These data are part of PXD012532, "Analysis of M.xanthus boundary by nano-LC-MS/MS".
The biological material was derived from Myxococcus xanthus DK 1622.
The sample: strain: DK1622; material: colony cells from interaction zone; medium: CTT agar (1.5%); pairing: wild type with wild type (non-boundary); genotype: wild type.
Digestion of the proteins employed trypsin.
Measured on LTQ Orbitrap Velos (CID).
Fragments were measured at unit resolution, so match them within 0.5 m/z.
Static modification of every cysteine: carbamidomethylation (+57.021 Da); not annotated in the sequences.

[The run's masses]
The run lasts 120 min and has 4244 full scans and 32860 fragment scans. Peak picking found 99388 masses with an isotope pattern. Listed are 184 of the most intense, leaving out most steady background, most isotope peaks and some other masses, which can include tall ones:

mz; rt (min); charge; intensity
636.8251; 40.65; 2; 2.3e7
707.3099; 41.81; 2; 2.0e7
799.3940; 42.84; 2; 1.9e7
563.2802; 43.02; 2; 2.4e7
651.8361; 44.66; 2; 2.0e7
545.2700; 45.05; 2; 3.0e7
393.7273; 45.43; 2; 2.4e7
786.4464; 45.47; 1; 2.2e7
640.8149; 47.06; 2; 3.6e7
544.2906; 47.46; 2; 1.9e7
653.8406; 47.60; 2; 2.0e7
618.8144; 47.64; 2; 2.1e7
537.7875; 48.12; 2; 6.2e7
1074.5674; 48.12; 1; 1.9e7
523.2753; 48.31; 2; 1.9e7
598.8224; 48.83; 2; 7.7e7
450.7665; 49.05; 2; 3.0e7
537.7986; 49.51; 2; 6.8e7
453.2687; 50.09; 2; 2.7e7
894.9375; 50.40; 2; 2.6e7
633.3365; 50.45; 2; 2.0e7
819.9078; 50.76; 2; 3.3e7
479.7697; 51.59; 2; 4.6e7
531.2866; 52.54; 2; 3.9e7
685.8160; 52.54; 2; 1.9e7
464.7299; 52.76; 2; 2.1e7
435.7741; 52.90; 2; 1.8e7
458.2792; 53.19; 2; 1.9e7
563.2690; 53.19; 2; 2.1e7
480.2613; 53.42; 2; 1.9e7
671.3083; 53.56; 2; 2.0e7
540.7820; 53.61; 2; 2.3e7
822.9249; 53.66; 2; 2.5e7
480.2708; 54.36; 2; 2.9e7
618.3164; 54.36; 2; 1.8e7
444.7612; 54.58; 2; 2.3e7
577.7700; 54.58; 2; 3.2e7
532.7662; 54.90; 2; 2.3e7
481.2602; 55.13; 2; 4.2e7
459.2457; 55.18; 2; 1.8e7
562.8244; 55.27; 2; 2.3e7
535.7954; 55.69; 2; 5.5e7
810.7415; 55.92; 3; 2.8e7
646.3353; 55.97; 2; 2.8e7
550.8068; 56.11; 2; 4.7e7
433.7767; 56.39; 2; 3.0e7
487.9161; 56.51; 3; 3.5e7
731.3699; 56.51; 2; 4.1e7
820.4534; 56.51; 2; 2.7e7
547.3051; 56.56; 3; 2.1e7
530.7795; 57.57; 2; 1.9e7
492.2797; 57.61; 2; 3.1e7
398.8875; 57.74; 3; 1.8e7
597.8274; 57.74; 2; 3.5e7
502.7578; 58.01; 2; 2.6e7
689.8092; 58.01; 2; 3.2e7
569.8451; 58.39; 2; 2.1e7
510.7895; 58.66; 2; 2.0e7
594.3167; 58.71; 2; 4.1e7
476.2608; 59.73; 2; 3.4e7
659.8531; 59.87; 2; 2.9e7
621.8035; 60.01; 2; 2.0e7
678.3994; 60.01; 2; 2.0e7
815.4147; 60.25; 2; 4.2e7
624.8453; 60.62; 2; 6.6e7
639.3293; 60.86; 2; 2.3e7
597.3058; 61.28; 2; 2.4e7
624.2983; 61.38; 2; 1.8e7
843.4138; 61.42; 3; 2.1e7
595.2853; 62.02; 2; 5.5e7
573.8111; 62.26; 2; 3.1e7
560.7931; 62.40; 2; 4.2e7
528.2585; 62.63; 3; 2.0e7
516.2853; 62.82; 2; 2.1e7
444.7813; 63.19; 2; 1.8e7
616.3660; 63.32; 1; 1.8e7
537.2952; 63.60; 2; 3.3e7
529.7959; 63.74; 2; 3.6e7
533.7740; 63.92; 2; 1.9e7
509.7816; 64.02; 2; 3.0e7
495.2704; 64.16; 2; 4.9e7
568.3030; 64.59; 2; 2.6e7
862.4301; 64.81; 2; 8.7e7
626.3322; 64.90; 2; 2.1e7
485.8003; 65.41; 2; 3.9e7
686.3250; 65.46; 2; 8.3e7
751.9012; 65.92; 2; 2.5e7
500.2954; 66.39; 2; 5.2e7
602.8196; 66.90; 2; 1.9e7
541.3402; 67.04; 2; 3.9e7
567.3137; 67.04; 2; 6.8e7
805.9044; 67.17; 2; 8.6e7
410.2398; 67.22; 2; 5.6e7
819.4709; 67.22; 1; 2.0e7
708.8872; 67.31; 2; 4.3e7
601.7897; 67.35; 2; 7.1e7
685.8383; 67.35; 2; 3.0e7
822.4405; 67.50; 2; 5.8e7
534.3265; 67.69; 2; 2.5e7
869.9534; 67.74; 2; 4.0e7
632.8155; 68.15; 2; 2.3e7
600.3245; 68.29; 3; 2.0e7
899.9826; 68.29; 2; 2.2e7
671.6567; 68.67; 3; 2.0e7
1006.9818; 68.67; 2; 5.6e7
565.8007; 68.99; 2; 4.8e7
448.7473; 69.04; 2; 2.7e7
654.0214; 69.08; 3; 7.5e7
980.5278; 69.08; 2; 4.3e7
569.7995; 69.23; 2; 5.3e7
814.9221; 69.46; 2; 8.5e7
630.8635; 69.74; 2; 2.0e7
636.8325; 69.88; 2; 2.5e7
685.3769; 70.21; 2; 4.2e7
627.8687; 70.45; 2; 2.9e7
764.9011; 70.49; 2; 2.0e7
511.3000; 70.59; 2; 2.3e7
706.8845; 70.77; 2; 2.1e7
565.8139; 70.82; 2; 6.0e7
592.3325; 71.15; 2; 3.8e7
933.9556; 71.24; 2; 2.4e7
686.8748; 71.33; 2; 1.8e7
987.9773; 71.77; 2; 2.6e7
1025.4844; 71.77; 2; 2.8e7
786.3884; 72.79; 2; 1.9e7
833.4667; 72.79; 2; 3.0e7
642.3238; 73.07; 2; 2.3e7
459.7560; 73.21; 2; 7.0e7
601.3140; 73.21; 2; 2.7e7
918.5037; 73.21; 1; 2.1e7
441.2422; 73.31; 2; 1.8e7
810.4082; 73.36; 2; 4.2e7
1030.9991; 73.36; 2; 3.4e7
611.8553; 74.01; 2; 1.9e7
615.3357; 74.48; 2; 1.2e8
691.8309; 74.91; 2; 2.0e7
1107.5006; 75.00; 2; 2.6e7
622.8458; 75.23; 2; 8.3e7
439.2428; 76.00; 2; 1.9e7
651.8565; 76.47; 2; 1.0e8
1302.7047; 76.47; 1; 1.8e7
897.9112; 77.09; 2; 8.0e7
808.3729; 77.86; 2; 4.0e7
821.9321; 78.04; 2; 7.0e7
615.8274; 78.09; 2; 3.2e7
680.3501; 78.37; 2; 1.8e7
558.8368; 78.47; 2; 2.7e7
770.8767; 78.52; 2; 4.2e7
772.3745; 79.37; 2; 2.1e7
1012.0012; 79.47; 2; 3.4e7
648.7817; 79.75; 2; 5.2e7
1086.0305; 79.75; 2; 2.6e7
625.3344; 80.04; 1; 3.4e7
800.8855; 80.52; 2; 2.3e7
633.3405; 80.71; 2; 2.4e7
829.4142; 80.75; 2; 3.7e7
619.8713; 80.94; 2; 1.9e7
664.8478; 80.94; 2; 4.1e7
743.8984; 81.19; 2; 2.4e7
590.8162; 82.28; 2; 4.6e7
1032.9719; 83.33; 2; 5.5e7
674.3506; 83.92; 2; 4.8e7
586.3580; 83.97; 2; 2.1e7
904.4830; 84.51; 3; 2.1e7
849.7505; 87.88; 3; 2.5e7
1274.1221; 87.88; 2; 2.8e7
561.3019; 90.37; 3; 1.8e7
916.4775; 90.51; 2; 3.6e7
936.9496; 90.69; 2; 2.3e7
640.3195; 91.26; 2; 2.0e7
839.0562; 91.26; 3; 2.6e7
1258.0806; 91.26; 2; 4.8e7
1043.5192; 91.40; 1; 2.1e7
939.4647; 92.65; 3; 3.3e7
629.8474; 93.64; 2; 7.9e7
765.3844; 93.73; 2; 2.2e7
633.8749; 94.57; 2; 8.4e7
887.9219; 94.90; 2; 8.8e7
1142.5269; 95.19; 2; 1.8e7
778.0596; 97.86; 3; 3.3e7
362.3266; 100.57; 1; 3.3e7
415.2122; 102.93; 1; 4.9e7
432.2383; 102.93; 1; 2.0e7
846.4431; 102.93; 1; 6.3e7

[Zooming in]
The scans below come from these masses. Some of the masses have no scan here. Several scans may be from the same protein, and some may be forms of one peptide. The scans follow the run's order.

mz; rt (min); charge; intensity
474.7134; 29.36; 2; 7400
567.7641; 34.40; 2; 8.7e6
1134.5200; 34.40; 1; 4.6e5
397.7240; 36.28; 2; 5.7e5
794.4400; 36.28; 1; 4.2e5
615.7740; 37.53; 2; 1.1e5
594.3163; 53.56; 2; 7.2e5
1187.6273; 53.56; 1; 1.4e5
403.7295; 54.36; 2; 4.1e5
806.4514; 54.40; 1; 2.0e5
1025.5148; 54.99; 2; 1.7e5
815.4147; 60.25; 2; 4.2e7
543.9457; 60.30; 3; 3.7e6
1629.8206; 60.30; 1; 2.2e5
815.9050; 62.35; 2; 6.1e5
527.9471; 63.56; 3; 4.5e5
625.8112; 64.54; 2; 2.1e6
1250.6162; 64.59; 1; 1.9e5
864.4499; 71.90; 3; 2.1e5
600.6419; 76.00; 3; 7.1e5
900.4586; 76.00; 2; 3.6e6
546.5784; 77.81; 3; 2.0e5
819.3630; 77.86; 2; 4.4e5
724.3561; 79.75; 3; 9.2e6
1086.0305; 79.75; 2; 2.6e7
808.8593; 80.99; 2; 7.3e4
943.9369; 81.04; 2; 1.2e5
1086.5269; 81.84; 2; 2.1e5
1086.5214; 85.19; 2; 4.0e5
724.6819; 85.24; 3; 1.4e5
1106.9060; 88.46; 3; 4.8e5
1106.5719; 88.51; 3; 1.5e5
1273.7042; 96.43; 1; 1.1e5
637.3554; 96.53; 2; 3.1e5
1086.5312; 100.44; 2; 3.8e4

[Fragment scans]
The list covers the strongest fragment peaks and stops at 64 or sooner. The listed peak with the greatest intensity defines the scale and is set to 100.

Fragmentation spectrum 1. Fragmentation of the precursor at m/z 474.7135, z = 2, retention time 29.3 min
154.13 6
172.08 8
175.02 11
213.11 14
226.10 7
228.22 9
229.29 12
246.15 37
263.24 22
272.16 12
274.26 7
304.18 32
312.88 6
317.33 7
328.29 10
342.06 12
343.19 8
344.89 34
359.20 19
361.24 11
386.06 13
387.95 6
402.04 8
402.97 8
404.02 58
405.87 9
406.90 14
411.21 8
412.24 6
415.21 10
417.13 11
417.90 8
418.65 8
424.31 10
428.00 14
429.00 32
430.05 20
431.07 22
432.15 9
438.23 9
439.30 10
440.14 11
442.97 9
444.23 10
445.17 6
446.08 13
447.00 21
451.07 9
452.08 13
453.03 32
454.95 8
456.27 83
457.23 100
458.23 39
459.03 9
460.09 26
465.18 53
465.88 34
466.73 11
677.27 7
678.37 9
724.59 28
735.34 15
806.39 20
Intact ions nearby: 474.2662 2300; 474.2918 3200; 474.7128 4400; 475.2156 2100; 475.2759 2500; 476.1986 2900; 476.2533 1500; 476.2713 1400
First choice: AAAGDCEVR (confidence 99%)
Source protein: Type IV major pilin protein PilA (pilA, Q59589)
Ions assigned:
  404.02 y7^2
  465.88 precursor-18^2
  806.39 y7
  735.34 y6
  175.02 y1
  439.30 y8^2
  678.37 y5
  274.26 y2

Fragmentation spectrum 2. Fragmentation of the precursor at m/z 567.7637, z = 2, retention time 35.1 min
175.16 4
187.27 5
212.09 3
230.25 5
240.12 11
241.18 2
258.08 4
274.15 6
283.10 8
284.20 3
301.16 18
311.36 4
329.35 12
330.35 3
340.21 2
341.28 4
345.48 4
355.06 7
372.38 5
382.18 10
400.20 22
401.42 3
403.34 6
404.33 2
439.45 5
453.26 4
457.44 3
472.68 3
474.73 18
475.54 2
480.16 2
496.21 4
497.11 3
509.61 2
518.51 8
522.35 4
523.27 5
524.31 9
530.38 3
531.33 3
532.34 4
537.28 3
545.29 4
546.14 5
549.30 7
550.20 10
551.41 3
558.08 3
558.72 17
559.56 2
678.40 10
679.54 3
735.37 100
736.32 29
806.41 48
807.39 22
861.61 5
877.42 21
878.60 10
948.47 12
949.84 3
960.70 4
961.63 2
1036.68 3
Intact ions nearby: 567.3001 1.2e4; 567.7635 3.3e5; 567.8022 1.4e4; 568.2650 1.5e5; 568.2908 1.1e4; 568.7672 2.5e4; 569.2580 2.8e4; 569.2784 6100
Relative to scan 1, the neutral mass is about 186.10 Da heavier. Recurring here: that scan's y1, y2, y5, y6 and y7.
First choice: VSAAAGDCEVR (confidence 99%)
Source protein: Type IV major pilin protein PilA (pilA, Q59589)
Ions assigned:
  735.37 y6
  806.41 y7
  736.32 y6 iso1
  400.20 b5
  807.39 y7 iso1
  877.42 y8
  474.73 y9^2
  301.16 a4
  558.72 precursor-18^2
  948.47 y9
  329.35 b4
  240.12 b3-18
  678.40 y5
  878.60 y8 iso1
  382.18 b5-18
  274.15 y2
  403.34 y3
  187.27 b2
  230.25 a3
  311.36 b4-18
  175.16 y1
  545.29 y4-18
  258.08 b3
  457.44 b6
  679.54 y5 iso1
  404.33 y3 iso1

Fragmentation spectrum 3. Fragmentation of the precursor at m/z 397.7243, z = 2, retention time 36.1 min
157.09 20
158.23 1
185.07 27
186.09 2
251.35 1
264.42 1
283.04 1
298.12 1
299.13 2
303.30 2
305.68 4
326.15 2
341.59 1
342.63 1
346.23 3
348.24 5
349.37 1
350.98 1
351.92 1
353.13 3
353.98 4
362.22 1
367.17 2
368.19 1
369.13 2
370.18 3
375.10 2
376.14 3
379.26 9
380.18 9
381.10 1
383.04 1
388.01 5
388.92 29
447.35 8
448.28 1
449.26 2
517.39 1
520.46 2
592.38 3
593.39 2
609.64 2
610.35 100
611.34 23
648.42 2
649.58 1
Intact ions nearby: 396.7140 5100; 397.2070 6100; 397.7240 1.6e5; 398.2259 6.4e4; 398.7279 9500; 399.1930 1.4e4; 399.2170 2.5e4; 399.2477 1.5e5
First choice: ALYTAQK (confidence 99%)
Source protein: Type IV major pilin protein PilA (pilA, Q59589)
Ions assigned:
  610.35 y5
  388.92 precursor-18^2
  185.07 b2
  611.34 y5 iso1
  157.09 a2
  447.35 y4
  348.24 b3
  305.68 y5^2
  346.23 y3
  592.38 y5-18
  648.42 b6
  520.46 b5
  448.28 y4 iso1
  649.58 b6 iso1

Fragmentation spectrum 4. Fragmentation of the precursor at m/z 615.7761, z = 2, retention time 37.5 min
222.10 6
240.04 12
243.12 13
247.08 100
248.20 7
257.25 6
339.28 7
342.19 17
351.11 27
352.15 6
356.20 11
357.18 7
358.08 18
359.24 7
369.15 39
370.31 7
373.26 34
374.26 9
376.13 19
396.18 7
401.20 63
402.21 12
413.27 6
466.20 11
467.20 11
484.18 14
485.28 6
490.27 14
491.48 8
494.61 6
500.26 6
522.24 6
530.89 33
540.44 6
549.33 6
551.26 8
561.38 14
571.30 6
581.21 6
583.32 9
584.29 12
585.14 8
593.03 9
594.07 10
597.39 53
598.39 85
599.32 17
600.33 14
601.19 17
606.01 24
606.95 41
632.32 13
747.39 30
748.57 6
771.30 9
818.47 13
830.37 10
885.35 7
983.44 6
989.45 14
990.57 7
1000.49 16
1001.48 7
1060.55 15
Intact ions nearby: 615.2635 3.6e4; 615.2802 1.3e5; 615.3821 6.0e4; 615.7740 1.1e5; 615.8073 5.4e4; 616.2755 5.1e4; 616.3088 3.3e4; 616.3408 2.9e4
First choice: MVDNGTPDPER (confidence 98%)
Source protein: Right handed beta helix domain-containing protein (MXAN_7112, Q1CWJ8)
Ions assigned:
  401.20 y3
  606.95 precursor-18^2
  601.19 b6-17
  1000.49 y9
  402.21 y3 iso1
  830.37 b8
  771.30 y7
  885.35 y8
  1001.48 y9 iso1
  500.26 b5-17
  983.44 y9-17

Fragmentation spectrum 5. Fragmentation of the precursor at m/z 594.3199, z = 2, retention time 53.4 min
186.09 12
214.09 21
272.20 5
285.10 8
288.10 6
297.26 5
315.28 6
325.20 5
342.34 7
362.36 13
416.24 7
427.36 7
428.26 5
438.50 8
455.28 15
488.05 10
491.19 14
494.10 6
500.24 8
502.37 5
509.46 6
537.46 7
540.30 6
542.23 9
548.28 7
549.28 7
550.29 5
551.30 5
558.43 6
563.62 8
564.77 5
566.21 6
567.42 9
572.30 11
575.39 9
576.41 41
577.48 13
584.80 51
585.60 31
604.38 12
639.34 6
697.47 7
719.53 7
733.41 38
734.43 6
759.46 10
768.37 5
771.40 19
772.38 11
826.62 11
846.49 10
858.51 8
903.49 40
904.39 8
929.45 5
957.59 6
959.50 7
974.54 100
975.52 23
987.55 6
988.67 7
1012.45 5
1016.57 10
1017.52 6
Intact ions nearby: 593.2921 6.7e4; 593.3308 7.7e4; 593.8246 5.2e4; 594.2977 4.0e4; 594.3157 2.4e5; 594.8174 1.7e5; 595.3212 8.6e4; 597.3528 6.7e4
First choice: NVAGIEIENTK (confidence 99%)
Source protein: Right handed beta helix domain-containing protein (MXAN_7112, Q1CWJ8)
Ions assigned:
  974.54 y9
  903.49 y8
  733.41 y6
  975.52 y9 iso1
  214.09 b2
  455.28 b5
  491.19 y4
  362.36 y3
  186.09 a2
  604.38 y5
  846.49 y7
  488.05 y9^2
  904.39 y8 iso1
  285.10 b3
  697.47 b7
  537.46 y10^2
  342.34 b4
  734.43 y6 iso1
  957.59 y9-17
  325.20 b4-17

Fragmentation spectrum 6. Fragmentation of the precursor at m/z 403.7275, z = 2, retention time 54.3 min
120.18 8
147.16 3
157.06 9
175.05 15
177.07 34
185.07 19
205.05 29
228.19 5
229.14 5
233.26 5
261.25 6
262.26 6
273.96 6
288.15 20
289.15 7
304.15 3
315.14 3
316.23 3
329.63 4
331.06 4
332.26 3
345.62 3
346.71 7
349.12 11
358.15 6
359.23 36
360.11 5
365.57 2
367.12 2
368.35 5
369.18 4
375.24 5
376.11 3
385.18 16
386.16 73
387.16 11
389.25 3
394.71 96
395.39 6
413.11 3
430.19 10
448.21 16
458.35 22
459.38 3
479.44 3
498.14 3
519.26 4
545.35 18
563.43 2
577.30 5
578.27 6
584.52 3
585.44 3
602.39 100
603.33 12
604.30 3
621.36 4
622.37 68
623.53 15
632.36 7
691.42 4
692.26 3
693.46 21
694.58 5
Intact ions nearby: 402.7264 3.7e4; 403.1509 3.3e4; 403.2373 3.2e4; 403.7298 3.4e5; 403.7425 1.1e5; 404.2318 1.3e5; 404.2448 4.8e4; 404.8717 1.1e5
First choice: GFGSVAIR (confidence 99%)
Source protein: Type II secretion system protein F domain protein (MXAN_4650, Q1D3F7)
Ions assigned:
  602.39 y6
  394.71 precursor-18^2
  359.23 y3
  177.07 a2
  205.05 b2
  458.35 y4
  288.15 y2
  545.35 y5
  448.21 b5
  175.05 y1
  603.33 y6 iso1
  349.12 b4
  430.19 b5-18
  157.06 y1-18
  120.18 F immonium
  632.36 b7
  262.26 b3
  360.11 y3 iso1
  331.06 b4-18
  519.26 b6
  459.38 y4 iso1

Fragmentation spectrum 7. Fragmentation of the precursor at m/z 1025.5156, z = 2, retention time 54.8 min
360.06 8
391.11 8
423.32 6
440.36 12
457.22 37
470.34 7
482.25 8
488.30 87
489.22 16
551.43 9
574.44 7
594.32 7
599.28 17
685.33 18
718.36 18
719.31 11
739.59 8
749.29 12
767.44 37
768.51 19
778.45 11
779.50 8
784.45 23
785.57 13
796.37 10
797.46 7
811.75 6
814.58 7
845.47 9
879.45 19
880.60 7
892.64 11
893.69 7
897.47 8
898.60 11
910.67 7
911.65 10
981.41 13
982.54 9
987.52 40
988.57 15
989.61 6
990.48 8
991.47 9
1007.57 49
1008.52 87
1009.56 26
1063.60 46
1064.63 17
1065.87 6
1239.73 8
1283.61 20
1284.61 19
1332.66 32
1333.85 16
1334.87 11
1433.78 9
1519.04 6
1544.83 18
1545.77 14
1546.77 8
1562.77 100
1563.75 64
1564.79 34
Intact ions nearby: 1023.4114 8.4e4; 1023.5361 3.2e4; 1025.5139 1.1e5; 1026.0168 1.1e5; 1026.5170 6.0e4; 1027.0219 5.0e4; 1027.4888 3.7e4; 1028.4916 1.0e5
First choice: RPVEGVEPAQPGDTEPPFK (confidence 90%)
Source protein: Uncharacterized protein (MXAN_3767, Q1D5X4)
Ions assigned:
  1562.77 b15
  488.30 y4
  1563.75 b15 iso1
  1063.60 b10
  987.52 y9
  767.44 b7
  1332.66 b13
  1283.61 y12
  1284.61 y12 iso1
  768.51 b7 iso1
  1544.83 b15-18
  718.36 y6
  599.28 y5-18
  1064.63 b10 iso1
  489.22 y4 iso1
  1333.85 b13 iso1
  988.57 y9 iso1
  749.29 b7-18
  1433.78 b14
  391.11 y3
  482.25 b4
  739.59 a7
  470.34 y4-18

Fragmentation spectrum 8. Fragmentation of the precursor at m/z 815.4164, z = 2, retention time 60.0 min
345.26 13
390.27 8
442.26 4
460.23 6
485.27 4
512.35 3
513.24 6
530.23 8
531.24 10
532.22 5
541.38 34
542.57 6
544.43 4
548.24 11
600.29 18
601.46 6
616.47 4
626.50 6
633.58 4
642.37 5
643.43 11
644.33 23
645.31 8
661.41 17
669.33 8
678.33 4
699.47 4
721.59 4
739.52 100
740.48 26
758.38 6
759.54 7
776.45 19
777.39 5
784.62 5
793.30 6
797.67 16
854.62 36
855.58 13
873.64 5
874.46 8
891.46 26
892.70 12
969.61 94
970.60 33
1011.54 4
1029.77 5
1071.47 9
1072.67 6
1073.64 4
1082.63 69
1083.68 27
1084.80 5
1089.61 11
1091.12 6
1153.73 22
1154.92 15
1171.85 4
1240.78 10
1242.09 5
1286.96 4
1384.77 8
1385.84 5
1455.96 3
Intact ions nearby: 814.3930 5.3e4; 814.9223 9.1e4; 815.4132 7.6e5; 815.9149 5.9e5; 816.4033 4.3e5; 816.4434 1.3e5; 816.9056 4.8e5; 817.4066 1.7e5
First choice: FGANSAIDDPTPVVAR (confidence 99%)
Source protein: Type IV major pilin protein PilA (pilA, Q59589)
Ions assigned:
  739.52 y7
  969.61 y9
  1082.63 y10
  854.62 y8
  541.38 y5
  970.60 y9 iso1
  1083.68 y10 iso1
  891.46 b9
  740.48 y7 iso1
  644.33 b7-17
  1153.73 y11
  776.45 b8
  661.41 b7
  1154.92 y11 iso1
  345.26 y3
  855.58 y8 iso1
  548.24 b6
  643.43 b7-18
  1089.61 b11
  1240.78 y12
  531.24 b6-17
  1071.47 b11-18
  1384.77 b14
  530.23 b6-18
  874.46 b9-17
  645.31 b7-17 iso1
  390.27 b4
  759.54 b8-17
  542.57 y5 iso1
  758.38 b8-18
  460.23 b5-17
  1385.84 b14 iso1
  642.37 y6
  777.39 b8 iso1
  485.27 y9^2
  721.59 y7-18

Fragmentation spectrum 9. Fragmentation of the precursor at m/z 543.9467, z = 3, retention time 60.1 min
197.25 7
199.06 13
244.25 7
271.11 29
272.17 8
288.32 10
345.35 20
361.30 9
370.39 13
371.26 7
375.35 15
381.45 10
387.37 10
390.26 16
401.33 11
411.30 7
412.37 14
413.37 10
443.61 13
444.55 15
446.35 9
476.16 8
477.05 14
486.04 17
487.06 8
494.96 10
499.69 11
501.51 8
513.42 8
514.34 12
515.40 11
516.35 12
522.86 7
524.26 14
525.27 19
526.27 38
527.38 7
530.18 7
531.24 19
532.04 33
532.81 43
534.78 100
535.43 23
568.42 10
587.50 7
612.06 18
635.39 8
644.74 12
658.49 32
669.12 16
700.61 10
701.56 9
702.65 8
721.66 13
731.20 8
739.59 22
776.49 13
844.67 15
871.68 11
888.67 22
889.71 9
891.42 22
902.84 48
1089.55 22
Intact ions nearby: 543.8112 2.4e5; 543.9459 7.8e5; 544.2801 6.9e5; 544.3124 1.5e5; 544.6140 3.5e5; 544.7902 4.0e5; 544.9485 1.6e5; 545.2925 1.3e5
The same neutral mass as scan 8, at another charge and at about the same time. Recurring here: scan 8's b4, b8, b9, b11, y3 and y7.
First choice: FGANSAIDDPTPVVAR (confidence 90%)
Source protein: Type IV major pilin protein PilA (pilA, Q59589)
Ions assigned:
  532.81 y10-18^2
  1089.55 b11
  891.42 b9
  739.59 y7
  345.35 y3
  531.24 b6-17
  390.26 b4
  444.55 y4
  776.49 b8
  370.39 y7^2
  494.96 b10^2
  446.35 b9^2
  530.18 b6-18

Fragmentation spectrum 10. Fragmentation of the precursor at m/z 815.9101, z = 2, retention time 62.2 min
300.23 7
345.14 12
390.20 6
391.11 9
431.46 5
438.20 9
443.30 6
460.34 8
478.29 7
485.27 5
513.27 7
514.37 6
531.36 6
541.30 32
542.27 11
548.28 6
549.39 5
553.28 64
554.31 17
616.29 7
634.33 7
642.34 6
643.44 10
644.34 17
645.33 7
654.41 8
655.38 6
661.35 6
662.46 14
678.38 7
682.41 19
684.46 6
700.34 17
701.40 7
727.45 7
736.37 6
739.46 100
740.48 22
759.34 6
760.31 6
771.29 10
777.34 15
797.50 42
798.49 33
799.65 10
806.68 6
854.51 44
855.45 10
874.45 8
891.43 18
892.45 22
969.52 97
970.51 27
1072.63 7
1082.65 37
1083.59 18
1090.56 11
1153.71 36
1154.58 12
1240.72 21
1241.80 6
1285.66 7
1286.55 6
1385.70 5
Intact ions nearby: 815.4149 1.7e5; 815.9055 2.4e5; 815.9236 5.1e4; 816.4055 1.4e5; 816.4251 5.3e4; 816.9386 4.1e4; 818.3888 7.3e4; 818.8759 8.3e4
Compared with scan 8, the neutral mass is about 0.99 Da heavier. Recurring here: scan 8's y6, y7, y8, y9, y9^2, y10, y11 and y12.
First choice: FGAN[+0.9840]SAIDDPTPVVAR (confidence 95%)
Source protein: Type IV major pilin protein PilA (pilA, Q59589)
Ions assigned:
  739.46 y7
  969.52 y9
  854.51 y8
  1082.65 y10
  1153.71 y11
  541.30 y5
  970.51 y9 iso1
  892.45 b9
  740.48 y7 iso1
  1240.72 y12
  1083.59 y10 iso1
  644.34 b7-18
  777.34 b8
  662.46 b7
  345.14 y3
  1154.58 y11 iso1
  1090.56 b11
  542.27 y5 iso1
  855.45 y8 iso1
  391.11 b4
  460.34 b5-18
  874.45 b9-18
  1072.63 b11-18
  634.33 a7
  678.38 y13^2
  478.29 b5
  531.36 b6-18
  1241.80 y12 iso1
  759.34 b8-18
  642.34 y6
  1385.70 b14
  485.27 y9^2

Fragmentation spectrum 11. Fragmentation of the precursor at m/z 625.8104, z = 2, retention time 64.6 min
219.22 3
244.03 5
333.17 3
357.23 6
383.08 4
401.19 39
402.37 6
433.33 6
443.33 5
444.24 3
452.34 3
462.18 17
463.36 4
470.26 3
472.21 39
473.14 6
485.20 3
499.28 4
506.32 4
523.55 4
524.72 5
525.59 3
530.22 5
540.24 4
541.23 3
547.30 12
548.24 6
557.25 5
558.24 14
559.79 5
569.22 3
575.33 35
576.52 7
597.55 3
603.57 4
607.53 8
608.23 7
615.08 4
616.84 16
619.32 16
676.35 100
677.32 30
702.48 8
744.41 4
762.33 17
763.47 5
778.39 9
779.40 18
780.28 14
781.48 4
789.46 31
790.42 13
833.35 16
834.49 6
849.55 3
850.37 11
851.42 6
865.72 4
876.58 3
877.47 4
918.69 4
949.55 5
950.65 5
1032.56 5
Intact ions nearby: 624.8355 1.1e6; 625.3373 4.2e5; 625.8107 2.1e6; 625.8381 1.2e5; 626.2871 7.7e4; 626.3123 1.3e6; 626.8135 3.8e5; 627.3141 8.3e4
First choice: FANEIGFAPER (confidence 99%)
Source protein: Type IV major pilin protein PilA (pilA, Q59589)
Ions assigned:
  676.35 y6
  401.19 y3
  472.21 y4
  575.33 b5
  789.46 y7
  677.32 y6 iso1
  779.40 b7
  762.33 b7-17
  462.18 b4
  616.84 precursor-18^2
  833.35 b8-17
  619.32 y5
  558.24 b5-17
  790.42 y7 iso1
  547.30 a5
  850.37 b8
  576.52 b5 iso1
  851.42 b8 iso1
  473.14 y4 iso1
  834.49 b8-17 iso1
  402.37 y3 iso1
  763.47 b7-17 iso1
  557.25 b5-18
  1032.56 y9
  463.36 b4 iso1
  219.22 b2
  333.17 b3

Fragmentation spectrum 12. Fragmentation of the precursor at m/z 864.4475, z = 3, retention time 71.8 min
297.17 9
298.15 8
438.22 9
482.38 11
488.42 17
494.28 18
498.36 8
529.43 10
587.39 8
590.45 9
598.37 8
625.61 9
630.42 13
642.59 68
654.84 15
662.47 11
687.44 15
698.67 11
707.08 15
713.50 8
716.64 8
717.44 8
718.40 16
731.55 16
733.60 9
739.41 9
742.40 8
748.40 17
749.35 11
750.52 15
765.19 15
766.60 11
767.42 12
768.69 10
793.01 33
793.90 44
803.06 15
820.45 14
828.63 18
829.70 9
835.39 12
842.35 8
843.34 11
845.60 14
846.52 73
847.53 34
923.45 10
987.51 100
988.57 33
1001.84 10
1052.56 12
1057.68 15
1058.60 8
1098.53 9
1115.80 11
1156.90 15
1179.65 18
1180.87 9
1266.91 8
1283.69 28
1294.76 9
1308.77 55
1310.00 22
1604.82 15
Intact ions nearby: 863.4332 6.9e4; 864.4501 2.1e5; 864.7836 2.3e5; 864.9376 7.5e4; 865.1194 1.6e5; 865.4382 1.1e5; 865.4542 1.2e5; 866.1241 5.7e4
Compared with scan 7, the neutral mass is about 541.30 Da heavier. Shared peaks include that scan's y4, y6, y9 and y12. Moved by the same mass: scan 7's b7 to 1308.77 (b12 here), b10 to 1604.82 (b15 here).
First choice: LTVLDRPVEGVEPAQPGDTEPPFK (confidence 90%)
Source protein: Uncharacterized protein (MXAN_3767, Q1D5X4)
Ions assigned:
  987.51 y9
  642.59 y12^2
  1308.77 b12
  793.01 y22^3
  988.57 y9 iso1
  1283.69 y12
  494.28 y9^2
  1179.65 b11
  488.42 y4
  718.40 y6
  803.06 b15^2
  654.84 b12^2
  707.08 y13^2
  1604.82 b15
  1052.56 b20^2
  590.45 b11^2
  1098.53 y10-17
  842.35 b16-18^2

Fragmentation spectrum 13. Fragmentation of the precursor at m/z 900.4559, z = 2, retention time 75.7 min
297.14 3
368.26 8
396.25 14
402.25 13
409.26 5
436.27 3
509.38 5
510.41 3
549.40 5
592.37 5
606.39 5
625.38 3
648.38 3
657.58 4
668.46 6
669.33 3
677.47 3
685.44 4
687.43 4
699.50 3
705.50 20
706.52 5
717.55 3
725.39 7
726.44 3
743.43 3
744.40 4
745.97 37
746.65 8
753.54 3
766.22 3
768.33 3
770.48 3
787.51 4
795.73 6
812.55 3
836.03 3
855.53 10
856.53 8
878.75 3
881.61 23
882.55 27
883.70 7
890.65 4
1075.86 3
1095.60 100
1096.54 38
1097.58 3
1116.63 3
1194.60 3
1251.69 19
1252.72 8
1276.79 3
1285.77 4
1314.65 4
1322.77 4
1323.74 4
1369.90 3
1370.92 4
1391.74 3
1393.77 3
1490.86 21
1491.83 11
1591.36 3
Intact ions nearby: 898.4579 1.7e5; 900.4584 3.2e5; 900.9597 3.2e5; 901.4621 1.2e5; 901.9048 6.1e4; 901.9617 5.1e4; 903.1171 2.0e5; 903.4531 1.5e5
First choice: LPVPAAGVPCISNDSFR (confidence 99%)
Source protein: Type IV major pilin protein PilA (pilA, Q59589)
Ions assigned:
  1095.60 y9
  1096.54 y9 iso1
  745.97 y14^2
  1490.86 y14
  705.50 b8
  1251.69 y11
  1491.83 y14 iso1
  1252.72 y11 iso1
  725.39 y6
  706.52 b8 iso1
  549.40 b6
  409.26 y3
  606.39 b7
  687.43 b8-18
  1322.77 y12
  1194.60 y10
  726.44 y6 iso1
  1276.79 b13
  677.47 a8
  1391.74 b14
  1393.77 y13

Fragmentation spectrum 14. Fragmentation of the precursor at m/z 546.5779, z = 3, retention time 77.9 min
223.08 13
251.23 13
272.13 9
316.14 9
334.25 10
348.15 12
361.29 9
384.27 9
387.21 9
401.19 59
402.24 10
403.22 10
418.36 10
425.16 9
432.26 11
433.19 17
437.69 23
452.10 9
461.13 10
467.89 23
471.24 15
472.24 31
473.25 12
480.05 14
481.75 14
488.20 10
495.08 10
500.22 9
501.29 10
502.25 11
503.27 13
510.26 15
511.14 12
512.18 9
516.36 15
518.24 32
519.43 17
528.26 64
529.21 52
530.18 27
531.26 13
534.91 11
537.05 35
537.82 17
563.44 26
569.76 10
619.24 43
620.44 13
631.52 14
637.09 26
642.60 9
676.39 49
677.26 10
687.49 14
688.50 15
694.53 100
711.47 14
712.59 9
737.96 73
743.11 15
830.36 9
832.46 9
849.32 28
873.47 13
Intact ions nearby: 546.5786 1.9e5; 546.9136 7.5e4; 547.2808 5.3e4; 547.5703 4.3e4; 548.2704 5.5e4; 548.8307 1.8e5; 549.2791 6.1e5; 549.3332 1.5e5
Relative to scan 11, the neutral mass is about 387.11 Da heavier. Shared peaks include scan 11's y3, y4 and y6. Shifted by that mass: that scan's b4 to 849.32 (b7 here).
First choice: YSDFANEIGFAPER and a sodium ion in place of a proton (+21.982 Da), position not fixed by the fragments (confidence 90%)
Source protein: Type IV major pilin protein PilA (pilA, Q59589)
Ions assigned:
  694.53 y12^2
  737.96 y13^2
  401.19 y3
  676.39 y6
  619.24 y5 or b11^2
  472.24 y4
  849.32 b7
  510.26 b9^2
  481.75 b8^2
  223.08 a2
  473.25 y4 iso1
  402.24 y3 iso1
  677.26 y6 iso1
  425.16 b7^2

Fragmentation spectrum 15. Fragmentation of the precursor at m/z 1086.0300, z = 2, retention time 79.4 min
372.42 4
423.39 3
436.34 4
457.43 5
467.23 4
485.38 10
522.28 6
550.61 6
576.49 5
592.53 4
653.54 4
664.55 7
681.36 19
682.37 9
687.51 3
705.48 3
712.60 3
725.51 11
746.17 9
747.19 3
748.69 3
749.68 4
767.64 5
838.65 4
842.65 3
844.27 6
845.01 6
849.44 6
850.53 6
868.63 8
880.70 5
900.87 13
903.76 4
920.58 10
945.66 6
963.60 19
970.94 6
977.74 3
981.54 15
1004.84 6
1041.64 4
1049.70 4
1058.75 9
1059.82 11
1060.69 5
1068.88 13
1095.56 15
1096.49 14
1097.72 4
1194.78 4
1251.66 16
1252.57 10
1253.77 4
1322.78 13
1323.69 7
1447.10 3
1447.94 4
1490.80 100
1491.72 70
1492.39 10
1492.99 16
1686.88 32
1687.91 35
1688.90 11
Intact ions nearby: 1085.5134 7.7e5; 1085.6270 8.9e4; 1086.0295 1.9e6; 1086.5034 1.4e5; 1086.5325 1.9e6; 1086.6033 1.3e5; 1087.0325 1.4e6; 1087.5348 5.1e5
Relative to scan 13, the neutral mass is about 371.15 Da heavier. The peaks in common include that scan's y6, y9, y10, y11, y12, y14 and y14^2. Shifted by that mass: scan 13's b6 to 920.58 (b10 here).
First choice: NAADLPVPAAGVPCISNDSFR (confidence 90%)
Source protein: Type IV major pilin protein PilA (pilA, Q59589)
Ions assigned:
  1490.80 y14
  1491.72 y14 iso1
  1687.91 y16 iso1
  1686.88 y16
  681.36 b7
  1251.66 y11
  1095.56 y9
  981.54 y8-17
  900.87 y17^2
  1322.78 y12
  725.51 y6
  485.38 b5
  1252.57 y11 iso1
  920.58 b10
  1058.75 b12-18
  746.17 y14^2
  682.37 b7 iso1
  1323.69 y12 iso1
  664.55 b7-17
  849.44 b9
  457.43 a5
  1194.78 y10
  467.23 b5-18
  653.54 a7

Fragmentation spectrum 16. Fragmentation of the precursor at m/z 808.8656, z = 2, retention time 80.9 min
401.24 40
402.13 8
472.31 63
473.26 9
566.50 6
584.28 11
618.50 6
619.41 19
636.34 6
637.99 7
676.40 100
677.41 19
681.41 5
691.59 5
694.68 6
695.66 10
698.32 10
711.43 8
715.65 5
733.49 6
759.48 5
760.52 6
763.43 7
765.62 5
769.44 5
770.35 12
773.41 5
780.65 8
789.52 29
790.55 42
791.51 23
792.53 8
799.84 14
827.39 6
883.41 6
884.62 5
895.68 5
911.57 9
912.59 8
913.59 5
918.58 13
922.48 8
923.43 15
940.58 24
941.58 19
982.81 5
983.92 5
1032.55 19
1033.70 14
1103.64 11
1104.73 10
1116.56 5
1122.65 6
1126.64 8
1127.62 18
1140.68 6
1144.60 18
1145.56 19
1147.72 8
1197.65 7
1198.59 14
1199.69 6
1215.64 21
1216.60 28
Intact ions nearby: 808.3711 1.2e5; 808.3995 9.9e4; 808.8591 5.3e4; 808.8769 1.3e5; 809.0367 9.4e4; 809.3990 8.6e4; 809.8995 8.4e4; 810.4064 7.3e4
First choice: YSDFANEIGFAPER picked at isotope +1 (confidence 85%)
Source protein: Type IV major pilin protein PilA (pilA, Q59589)
Ions assigned:
  676.40 y6
  472.31 y4
  401.24 y3
  789.52 y7
  940.58 b8
  1215.64 b11
  1032.55 y9
  619.41 y5
  677.41 y6 iso1
  1127.62 b10-17
  1144.60 b10
  923.43 b8-17
  1033.70 y9 iso1
  1198.59 b11-17
  918.58 y8
  1103.64 y10
  584.28 b5
  698.32 b6
  1104.73 y10 iso1
  473.26 y4 iso1
  1126.64 b10-18
  402.13 y3 iso1
  922.48 b8-18
  1197.65 b11-18
  827.39 b7
  1199.69 b11-17 iso1
  1116.56 a10
  681.41 b6-17

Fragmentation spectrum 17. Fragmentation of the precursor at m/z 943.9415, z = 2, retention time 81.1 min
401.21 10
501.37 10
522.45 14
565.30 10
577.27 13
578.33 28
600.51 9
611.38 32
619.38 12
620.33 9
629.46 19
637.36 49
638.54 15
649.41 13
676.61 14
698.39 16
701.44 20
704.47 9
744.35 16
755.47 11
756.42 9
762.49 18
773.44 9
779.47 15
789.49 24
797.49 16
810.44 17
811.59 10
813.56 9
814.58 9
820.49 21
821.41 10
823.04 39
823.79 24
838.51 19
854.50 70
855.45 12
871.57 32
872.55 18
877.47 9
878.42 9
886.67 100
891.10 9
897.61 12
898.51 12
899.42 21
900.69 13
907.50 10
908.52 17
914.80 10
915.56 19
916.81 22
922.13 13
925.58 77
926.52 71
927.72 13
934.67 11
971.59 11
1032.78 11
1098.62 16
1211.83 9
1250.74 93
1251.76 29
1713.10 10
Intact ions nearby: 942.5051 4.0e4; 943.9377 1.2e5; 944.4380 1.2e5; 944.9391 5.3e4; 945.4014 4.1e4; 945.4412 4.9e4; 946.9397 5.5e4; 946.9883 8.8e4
Relative to scan 11, the neutral mass is about 636.26 Da heavier. Shared peaks include that scan's y3, y6, y7 and y9. Moved by the same mass: scan 11's b4 to 1098.62 (b9 here).
First choice: DRYSDFANEIGFAPER (confidence 99%)
Source protein: Type IV major pilin protein PilA (pilA, Q59589)
Ions assigned:
  886.67 y15^2
  1250.74 y11
  637.36 b5
  1251.76 y11 iso1
  789.49 y7
  838.51 b7-17
  1098.62 b9
  638.54 b5 iso1
  522.45 b4
  676.61 y6
  619.38 y5 or b5-18
  1032.78 y9
  401.21 y3

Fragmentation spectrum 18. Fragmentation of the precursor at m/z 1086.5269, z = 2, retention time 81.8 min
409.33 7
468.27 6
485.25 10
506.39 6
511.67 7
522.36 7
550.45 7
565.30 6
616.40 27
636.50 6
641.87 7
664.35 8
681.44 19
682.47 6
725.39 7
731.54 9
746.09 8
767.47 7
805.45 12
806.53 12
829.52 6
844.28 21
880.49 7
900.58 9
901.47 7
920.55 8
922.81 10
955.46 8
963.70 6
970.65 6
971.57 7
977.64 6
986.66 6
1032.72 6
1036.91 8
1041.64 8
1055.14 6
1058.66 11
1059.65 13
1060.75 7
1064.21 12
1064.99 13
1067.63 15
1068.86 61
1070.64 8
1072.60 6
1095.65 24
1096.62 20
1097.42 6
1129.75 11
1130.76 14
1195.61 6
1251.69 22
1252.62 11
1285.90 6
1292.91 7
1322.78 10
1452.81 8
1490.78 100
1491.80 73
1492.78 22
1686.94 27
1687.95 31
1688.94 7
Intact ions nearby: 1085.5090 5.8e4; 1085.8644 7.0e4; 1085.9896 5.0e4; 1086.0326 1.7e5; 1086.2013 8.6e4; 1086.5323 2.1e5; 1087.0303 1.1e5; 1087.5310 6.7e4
First choice: NAADLPVPAAGVPCISNDSFR picked at isotope +1 (confidence 80%); else NAADLPVPAAGVPCISN[+0.9840]DSFR (confidence 10%)
The extra dalton could be deamidation or an isotope peak.
Source protein: Type IV major pilin protein PilA (pilA, Q59589)
Ions assigned for the first candidate:
  1490.78 y14
  1491.80 y14 iso1
  1687.95 y16 iso1
  1686.94 y16
  1095.65 y9
  1251.69 y11
  844.28 y16^2
  1096.62 y9 iso1
  681.44 b7
  1059.65 b12-17
  1058.66 b12-18
  1252.62 y11 iso1
  485.25 b5
  1322.78 y12
  900.58 y17^2
  664.35 b7-17
  746.09 y14^2
  920.55 b10
  725.39 y6
  1060.75 b12-17 iso1
  409.33 y3
  977.64 b11
  565.30 b6-17
  468.27 b5-17
  682.47 b7 iso1
  506.39 y4-18

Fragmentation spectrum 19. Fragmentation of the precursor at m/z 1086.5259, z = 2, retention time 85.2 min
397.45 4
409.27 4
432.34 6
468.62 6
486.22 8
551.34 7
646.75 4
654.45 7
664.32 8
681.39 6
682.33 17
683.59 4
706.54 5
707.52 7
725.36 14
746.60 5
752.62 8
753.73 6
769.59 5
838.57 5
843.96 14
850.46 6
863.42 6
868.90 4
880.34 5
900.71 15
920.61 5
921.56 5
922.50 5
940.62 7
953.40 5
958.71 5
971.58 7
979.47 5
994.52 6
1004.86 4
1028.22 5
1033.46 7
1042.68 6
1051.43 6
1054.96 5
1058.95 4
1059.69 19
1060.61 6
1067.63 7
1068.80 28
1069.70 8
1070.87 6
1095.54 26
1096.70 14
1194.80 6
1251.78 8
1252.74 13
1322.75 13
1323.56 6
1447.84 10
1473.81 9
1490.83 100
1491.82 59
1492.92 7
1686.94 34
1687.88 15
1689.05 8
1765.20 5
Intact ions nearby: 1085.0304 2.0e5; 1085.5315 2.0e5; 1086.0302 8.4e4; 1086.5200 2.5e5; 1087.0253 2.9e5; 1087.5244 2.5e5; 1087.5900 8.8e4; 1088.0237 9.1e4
Against scan 15, this peptide measures about 0.99 Da heavier. Recurring here: scan 15's y6, y9, y10, y11, y12, y14, y16 and y17^2.
First choice: N[+0.9840]AADLPVPAAGVPCISNDSFR (confidence 90%)
Source protein: Type IV major pilin protein PilA (pilA, Q59589)
Ions assigned:
  1490.83 y14
  1491.82 y14 iso1
  1686.94 y16
  1095.54 y9
  1059.69 b12-18
  682.33 b7
  1687.88 y16 iso1
  900.71 y17^2
  1096.70 y9 iso1
  843.96 y16^2
  725.36 y6
  1322.75 y12
  1447.84 b15
  1473.81 y14-17
  1251.78 y11
  664.32 b7-18
  486.22 b5
  654.45 a7
  1323.56 y12 iso1
  850.46 b9
  1194.80 y10
  921.56 b10
  838.57 y7
  409.27 y3

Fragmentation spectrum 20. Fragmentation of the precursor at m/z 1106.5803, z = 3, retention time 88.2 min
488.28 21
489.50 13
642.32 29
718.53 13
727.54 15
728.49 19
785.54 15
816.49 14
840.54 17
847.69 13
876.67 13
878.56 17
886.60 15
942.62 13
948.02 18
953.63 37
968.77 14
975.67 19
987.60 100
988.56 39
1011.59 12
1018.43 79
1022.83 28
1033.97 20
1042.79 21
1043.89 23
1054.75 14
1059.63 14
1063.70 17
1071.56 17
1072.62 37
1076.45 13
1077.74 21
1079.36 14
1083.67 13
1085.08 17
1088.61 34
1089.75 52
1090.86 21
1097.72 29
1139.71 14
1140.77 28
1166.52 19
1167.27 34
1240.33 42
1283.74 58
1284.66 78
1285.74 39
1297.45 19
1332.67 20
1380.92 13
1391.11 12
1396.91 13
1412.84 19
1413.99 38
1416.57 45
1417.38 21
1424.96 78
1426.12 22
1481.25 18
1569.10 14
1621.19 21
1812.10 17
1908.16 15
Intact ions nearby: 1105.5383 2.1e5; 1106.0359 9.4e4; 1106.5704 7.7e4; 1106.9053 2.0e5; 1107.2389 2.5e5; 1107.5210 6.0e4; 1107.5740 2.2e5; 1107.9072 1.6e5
Compared with scan 12, the neutral mass is about 726.40 Da heavier. Shared peaks include that scan's y4, y6, y9, y12 and y12^2. Shifted by that mass, divided by the ion's charge: that scan's b11^2 to 953.63 (b19^2 here), b12^2 to 1018.43 (b20^2 here), b15^2 to 1166.52 (b23^2 here).
First choice: ASQALGQALTVLDRPVEGVEPAQPGDTEPPFK (confidence 90%)
Source protein: Uncharacterized protein (MXAN_3767, Q1D5X4)
Ions assigned:
  987.60 y9
  1018.43 b20^2
  1424.96 b14
  1283.74 y12
  988.56 y9 iso1
  953.63 b19^2
  1097.72 y10-18
  642.32 y12^2
  1426.12 b14 iso1
  488.28 y4
  1621.19 b16
  1166.52 b23^2
  1412.84 y13
  1481.25 y28^2
  840.54 b9
  727.54 b8
  1139.71 y21^2
  1569.10 y15
  816.49 y7-17
  718.53 y6
  1396.91 a14
  1011.59 y29^3

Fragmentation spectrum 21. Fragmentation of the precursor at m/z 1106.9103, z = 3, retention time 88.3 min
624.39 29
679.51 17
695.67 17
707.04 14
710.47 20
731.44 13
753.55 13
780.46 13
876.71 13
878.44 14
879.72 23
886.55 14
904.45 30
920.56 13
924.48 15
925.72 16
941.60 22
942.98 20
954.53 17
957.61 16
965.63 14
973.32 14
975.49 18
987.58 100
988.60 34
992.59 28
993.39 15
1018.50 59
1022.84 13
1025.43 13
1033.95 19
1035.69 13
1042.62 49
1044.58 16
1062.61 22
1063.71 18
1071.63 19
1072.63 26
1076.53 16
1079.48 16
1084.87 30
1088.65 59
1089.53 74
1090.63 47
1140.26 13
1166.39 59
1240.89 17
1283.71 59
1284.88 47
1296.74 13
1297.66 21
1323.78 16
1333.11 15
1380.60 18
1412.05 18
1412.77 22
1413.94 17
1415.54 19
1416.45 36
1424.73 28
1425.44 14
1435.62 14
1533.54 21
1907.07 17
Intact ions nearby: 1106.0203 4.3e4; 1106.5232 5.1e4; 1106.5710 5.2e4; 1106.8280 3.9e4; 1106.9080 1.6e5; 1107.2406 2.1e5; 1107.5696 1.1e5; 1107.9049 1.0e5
First choice: ASQALGQALTVLDR[+0.9840]PVEGVEPAQPGDTEPPFK (confidence 20%); else ASQALGQ[+0.9840]ALTVLDRPVEGVEPAQPGDTEPPFK (confidence 5%)
The site of the modification is ambiguous.
Source protein: Uncharacterized protein (MXAN_3767, Q1D5X4), if the peptide is right
Ions assigned for the first candidate:
  987.58 y9
  1166.39 b23^2
  1018.50 b20^2
  1283.71 y12
  1284.88 y12 iso1
  1416.45 b28^2
  988.60 y9 iso1
  904.45 b18^2
  1424.73 y27^2
  1412.77 y13
  941.60 b10
  710.47 b8-17
  1413.94 y13 iso1
  1907.07 b19
  924.48 b10-17
  707.04 y13^2
  1140.26 y21^2
  1296.74 y24^2

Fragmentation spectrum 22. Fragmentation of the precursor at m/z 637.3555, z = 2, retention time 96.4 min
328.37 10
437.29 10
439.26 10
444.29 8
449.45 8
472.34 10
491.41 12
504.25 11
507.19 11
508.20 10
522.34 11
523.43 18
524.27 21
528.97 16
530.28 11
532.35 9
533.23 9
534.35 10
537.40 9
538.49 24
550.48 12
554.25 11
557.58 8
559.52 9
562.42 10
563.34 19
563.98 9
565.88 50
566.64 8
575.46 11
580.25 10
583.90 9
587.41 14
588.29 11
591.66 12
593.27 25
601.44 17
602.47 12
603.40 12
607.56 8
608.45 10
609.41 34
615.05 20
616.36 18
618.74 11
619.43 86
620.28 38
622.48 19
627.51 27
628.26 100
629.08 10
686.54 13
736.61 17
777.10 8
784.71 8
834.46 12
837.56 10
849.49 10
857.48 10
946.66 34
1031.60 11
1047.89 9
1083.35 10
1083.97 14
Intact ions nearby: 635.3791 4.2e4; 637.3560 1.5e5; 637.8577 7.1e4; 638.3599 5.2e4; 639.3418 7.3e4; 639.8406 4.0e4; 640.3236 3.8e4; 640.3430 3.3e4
First choice: VDLPPLTTFVTA (confidence 98%)
Source protein: Type II secretion system protein F domain protein (MXAN_4650, Q1D3F7)
Ions assigned:
  628.26 precursor-18^2
  946.66 y9
  538.49 y5
  736.61 b7
  522.34 b5
  328.37 b3
  837.56 b8
  849.49 y8
  437.29 y4
  607.56 a6

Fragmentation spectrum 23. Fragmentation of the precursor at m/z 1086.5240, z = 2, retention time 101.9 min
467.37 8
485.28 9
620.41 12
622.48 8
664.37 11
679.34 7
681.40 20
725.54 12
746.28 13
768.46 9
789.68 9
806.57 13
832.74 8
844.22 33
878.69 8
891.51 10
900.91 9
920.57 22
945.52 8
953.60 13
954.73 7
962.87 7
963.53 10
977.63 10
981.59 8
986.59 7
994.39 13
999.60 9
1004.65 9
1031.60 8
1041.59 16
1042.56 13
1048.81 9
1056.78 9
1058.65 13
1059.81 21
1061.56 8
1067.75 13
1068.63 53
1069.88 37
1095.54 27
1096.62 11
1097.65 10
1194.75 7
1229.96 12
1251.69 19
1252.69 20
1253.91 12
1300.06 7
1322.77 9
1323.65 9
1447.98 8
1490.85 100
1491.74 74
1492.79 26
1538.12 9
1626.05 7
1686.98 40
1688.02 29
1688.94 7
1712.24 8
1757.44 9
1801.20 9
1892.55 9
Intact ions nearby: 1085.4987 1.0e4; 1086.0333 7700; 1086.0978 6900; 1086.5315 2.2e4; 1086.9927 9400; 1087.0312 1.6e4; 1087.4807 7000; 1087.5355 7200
First choice: NAADLPVPAAGVPCISN[+0.9840]DSFR (confidence 35%)
Source protein: Type IV major pilin protein PilA (pilA, Q59589), if the peptide is right
Ions assigned:
  1491.74 y14
  844.22 y16^2
  1492.79 y14 iso1
  920.57 b10
  1252.69 y11
  681.40 b7
  994.39 y19^2
  1058.65 b12-18
  664.37 b7-17
  977.63 b11
  485.28 b5
  999.60 y8
  1323.65 y12
  467.37 b5-18
  981.59 y8-18

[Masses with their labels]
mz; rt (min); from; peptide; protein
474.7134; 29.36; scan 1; AAAGDCEVR; pilA
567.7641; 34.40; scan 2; VSAAAGDCEVR; pilA
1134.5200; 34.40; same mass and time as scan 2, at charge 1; VSAAAGDCEVR; pilA
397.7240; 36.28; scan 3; ALYTAQK; pilA
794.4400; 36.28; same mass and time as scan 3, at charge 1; ALYTAQK; pilA
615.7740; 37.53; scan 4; MVDNGTPDPER; Right handed beta helix domain-containing protein (Q1CWJ8)
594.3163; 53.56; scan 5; NVAGIEIENTK; Right handed beta helix domain-containing protein (Q1CWJ8)
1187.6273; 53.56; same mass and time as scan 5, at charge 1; NVAGIEIENTK; Right handed beta helix domain-containing protein (Q1CWJ8)
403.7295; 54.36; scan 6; GFGSVAIR; Type II secretion system protein F domain protein (Q1D3F7)
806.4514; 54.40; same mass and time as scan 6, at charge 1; GFGSVAIR; Type II secretion system protein F domain protein (Q1D3F7)
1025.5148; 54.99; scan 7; RPVEGVEPAQPGDTEPPFK; Uncharacterized protein (Q1D5X4)
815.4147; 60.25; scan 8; FGANSAIDDPTPVVAR; pilA
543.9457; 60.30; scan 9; FGANSAIDDPTPVVAR; pilA
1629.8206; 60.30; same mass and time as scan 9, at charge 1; FGANSAIDDPTPVVAR; pilA
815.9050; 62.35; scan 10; FGAN[+0.9840]SAIDDPTPVVAR; pilA
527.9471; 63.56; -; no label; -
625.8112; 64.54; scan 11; FANEIGFAPER; pilA
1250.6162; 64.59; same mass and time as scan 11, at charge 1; FANEIGFAPER; pilA
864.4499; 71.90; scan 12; LTVLDRPVEGVEPAQPGDTEPPFK; Uncharacterized protein (Q1D5X4)
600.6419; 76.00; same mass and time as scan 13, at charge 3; LPVPAAGVPCISNDSFR; pilA
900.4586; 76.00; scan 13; LPVPAAGVPCISNDSFR; pilA
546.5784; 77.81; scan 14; YSDFANEIGFAPER plus a sodium ion in place of a proton (+21.982 Da), site not determined; pilA
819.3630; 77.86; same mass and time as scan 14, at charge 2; YSDFANEIGFAPER and a sodium ion in place of a proton (+21.982 Da), position not fixed by the fragments; pilA
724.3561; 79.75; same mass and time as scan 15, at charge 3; NAADLPVPAAGVPCISNDSFR; pilA
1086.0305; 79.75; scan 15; NAADLPVPAAGVPCISNDSFR; pilA
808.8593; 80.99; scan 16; YSDFANEIGFAPER picked at isotope +1; pilA
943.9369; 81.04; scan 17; DRYSDFANEIGFAPER; pilA
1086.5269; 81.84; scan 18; NAADLPVPAAGVPCISNDSFR picked at isotope +1 (uncertain); pilA
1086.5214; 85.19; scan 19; N[+0.9840]AADLPVPAAGVPCISNDSFR; pilA
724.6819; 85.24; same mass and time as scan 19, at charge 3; N[+0.9840]AADLPVPAAGVPCISNDSFR; pilA
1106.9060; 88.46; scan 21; ASQALGQALTVLDR[+0.9840]PVEGVEPAQPGDTEPPFK (only a guess); Uncharacterized protein (Q1D5X4), if the peptide is right
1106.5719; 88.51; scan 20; ASQALGQALTVLDRPVEGVEPAQPGDTEPPFK; Uncharacterized protein (Q1D5X4)
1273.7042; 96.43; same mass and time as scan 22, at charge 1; VDLPPLTTFVTA; Type II secretion system protein F domain protein (Q1D3F7)
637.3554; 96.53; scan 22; VDLPPLTTFVTA; Type II secretion system protein F domain protein (Q1D3F7)
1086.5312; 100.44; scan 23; NAADLPVPAAGVPCISN[+0.9840]DSFR (only a guess); pilA, if the peptide is right

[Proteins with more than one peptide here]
- Scans 1, 2, 3, 8, 9, 10, 11, 13, 14, 15, 16, 17, 18 and 19: 9 peptides of Type IV major pilin protein PilA (pilA, Q59589). These scans cover residues 54-60, 67-82 and 90-137 of its 220 residues. Scan 23 may belong here too.
- Scans 4 and 5: 2 peptides of Right handed beta helix domain-containing protein (MXAN_7112, Q1CWJ8). These scans cover residues 269-279 and 408-418 of its 529 residues.
- Scans 6 and 22: 2 peptides of Type II secretion system protein F domain protein (MXAN_4650, Q1D3F7). These scans cover residues 50-57 and 213-224 of its 296 residues.
- Scans 7, 12 and 20: 3 peptides of Uncharacterized protein (MXAN_3767, Q1D5X4). These scans cover residues 67-98 of its 267 residues. Scan 21 may belong here too.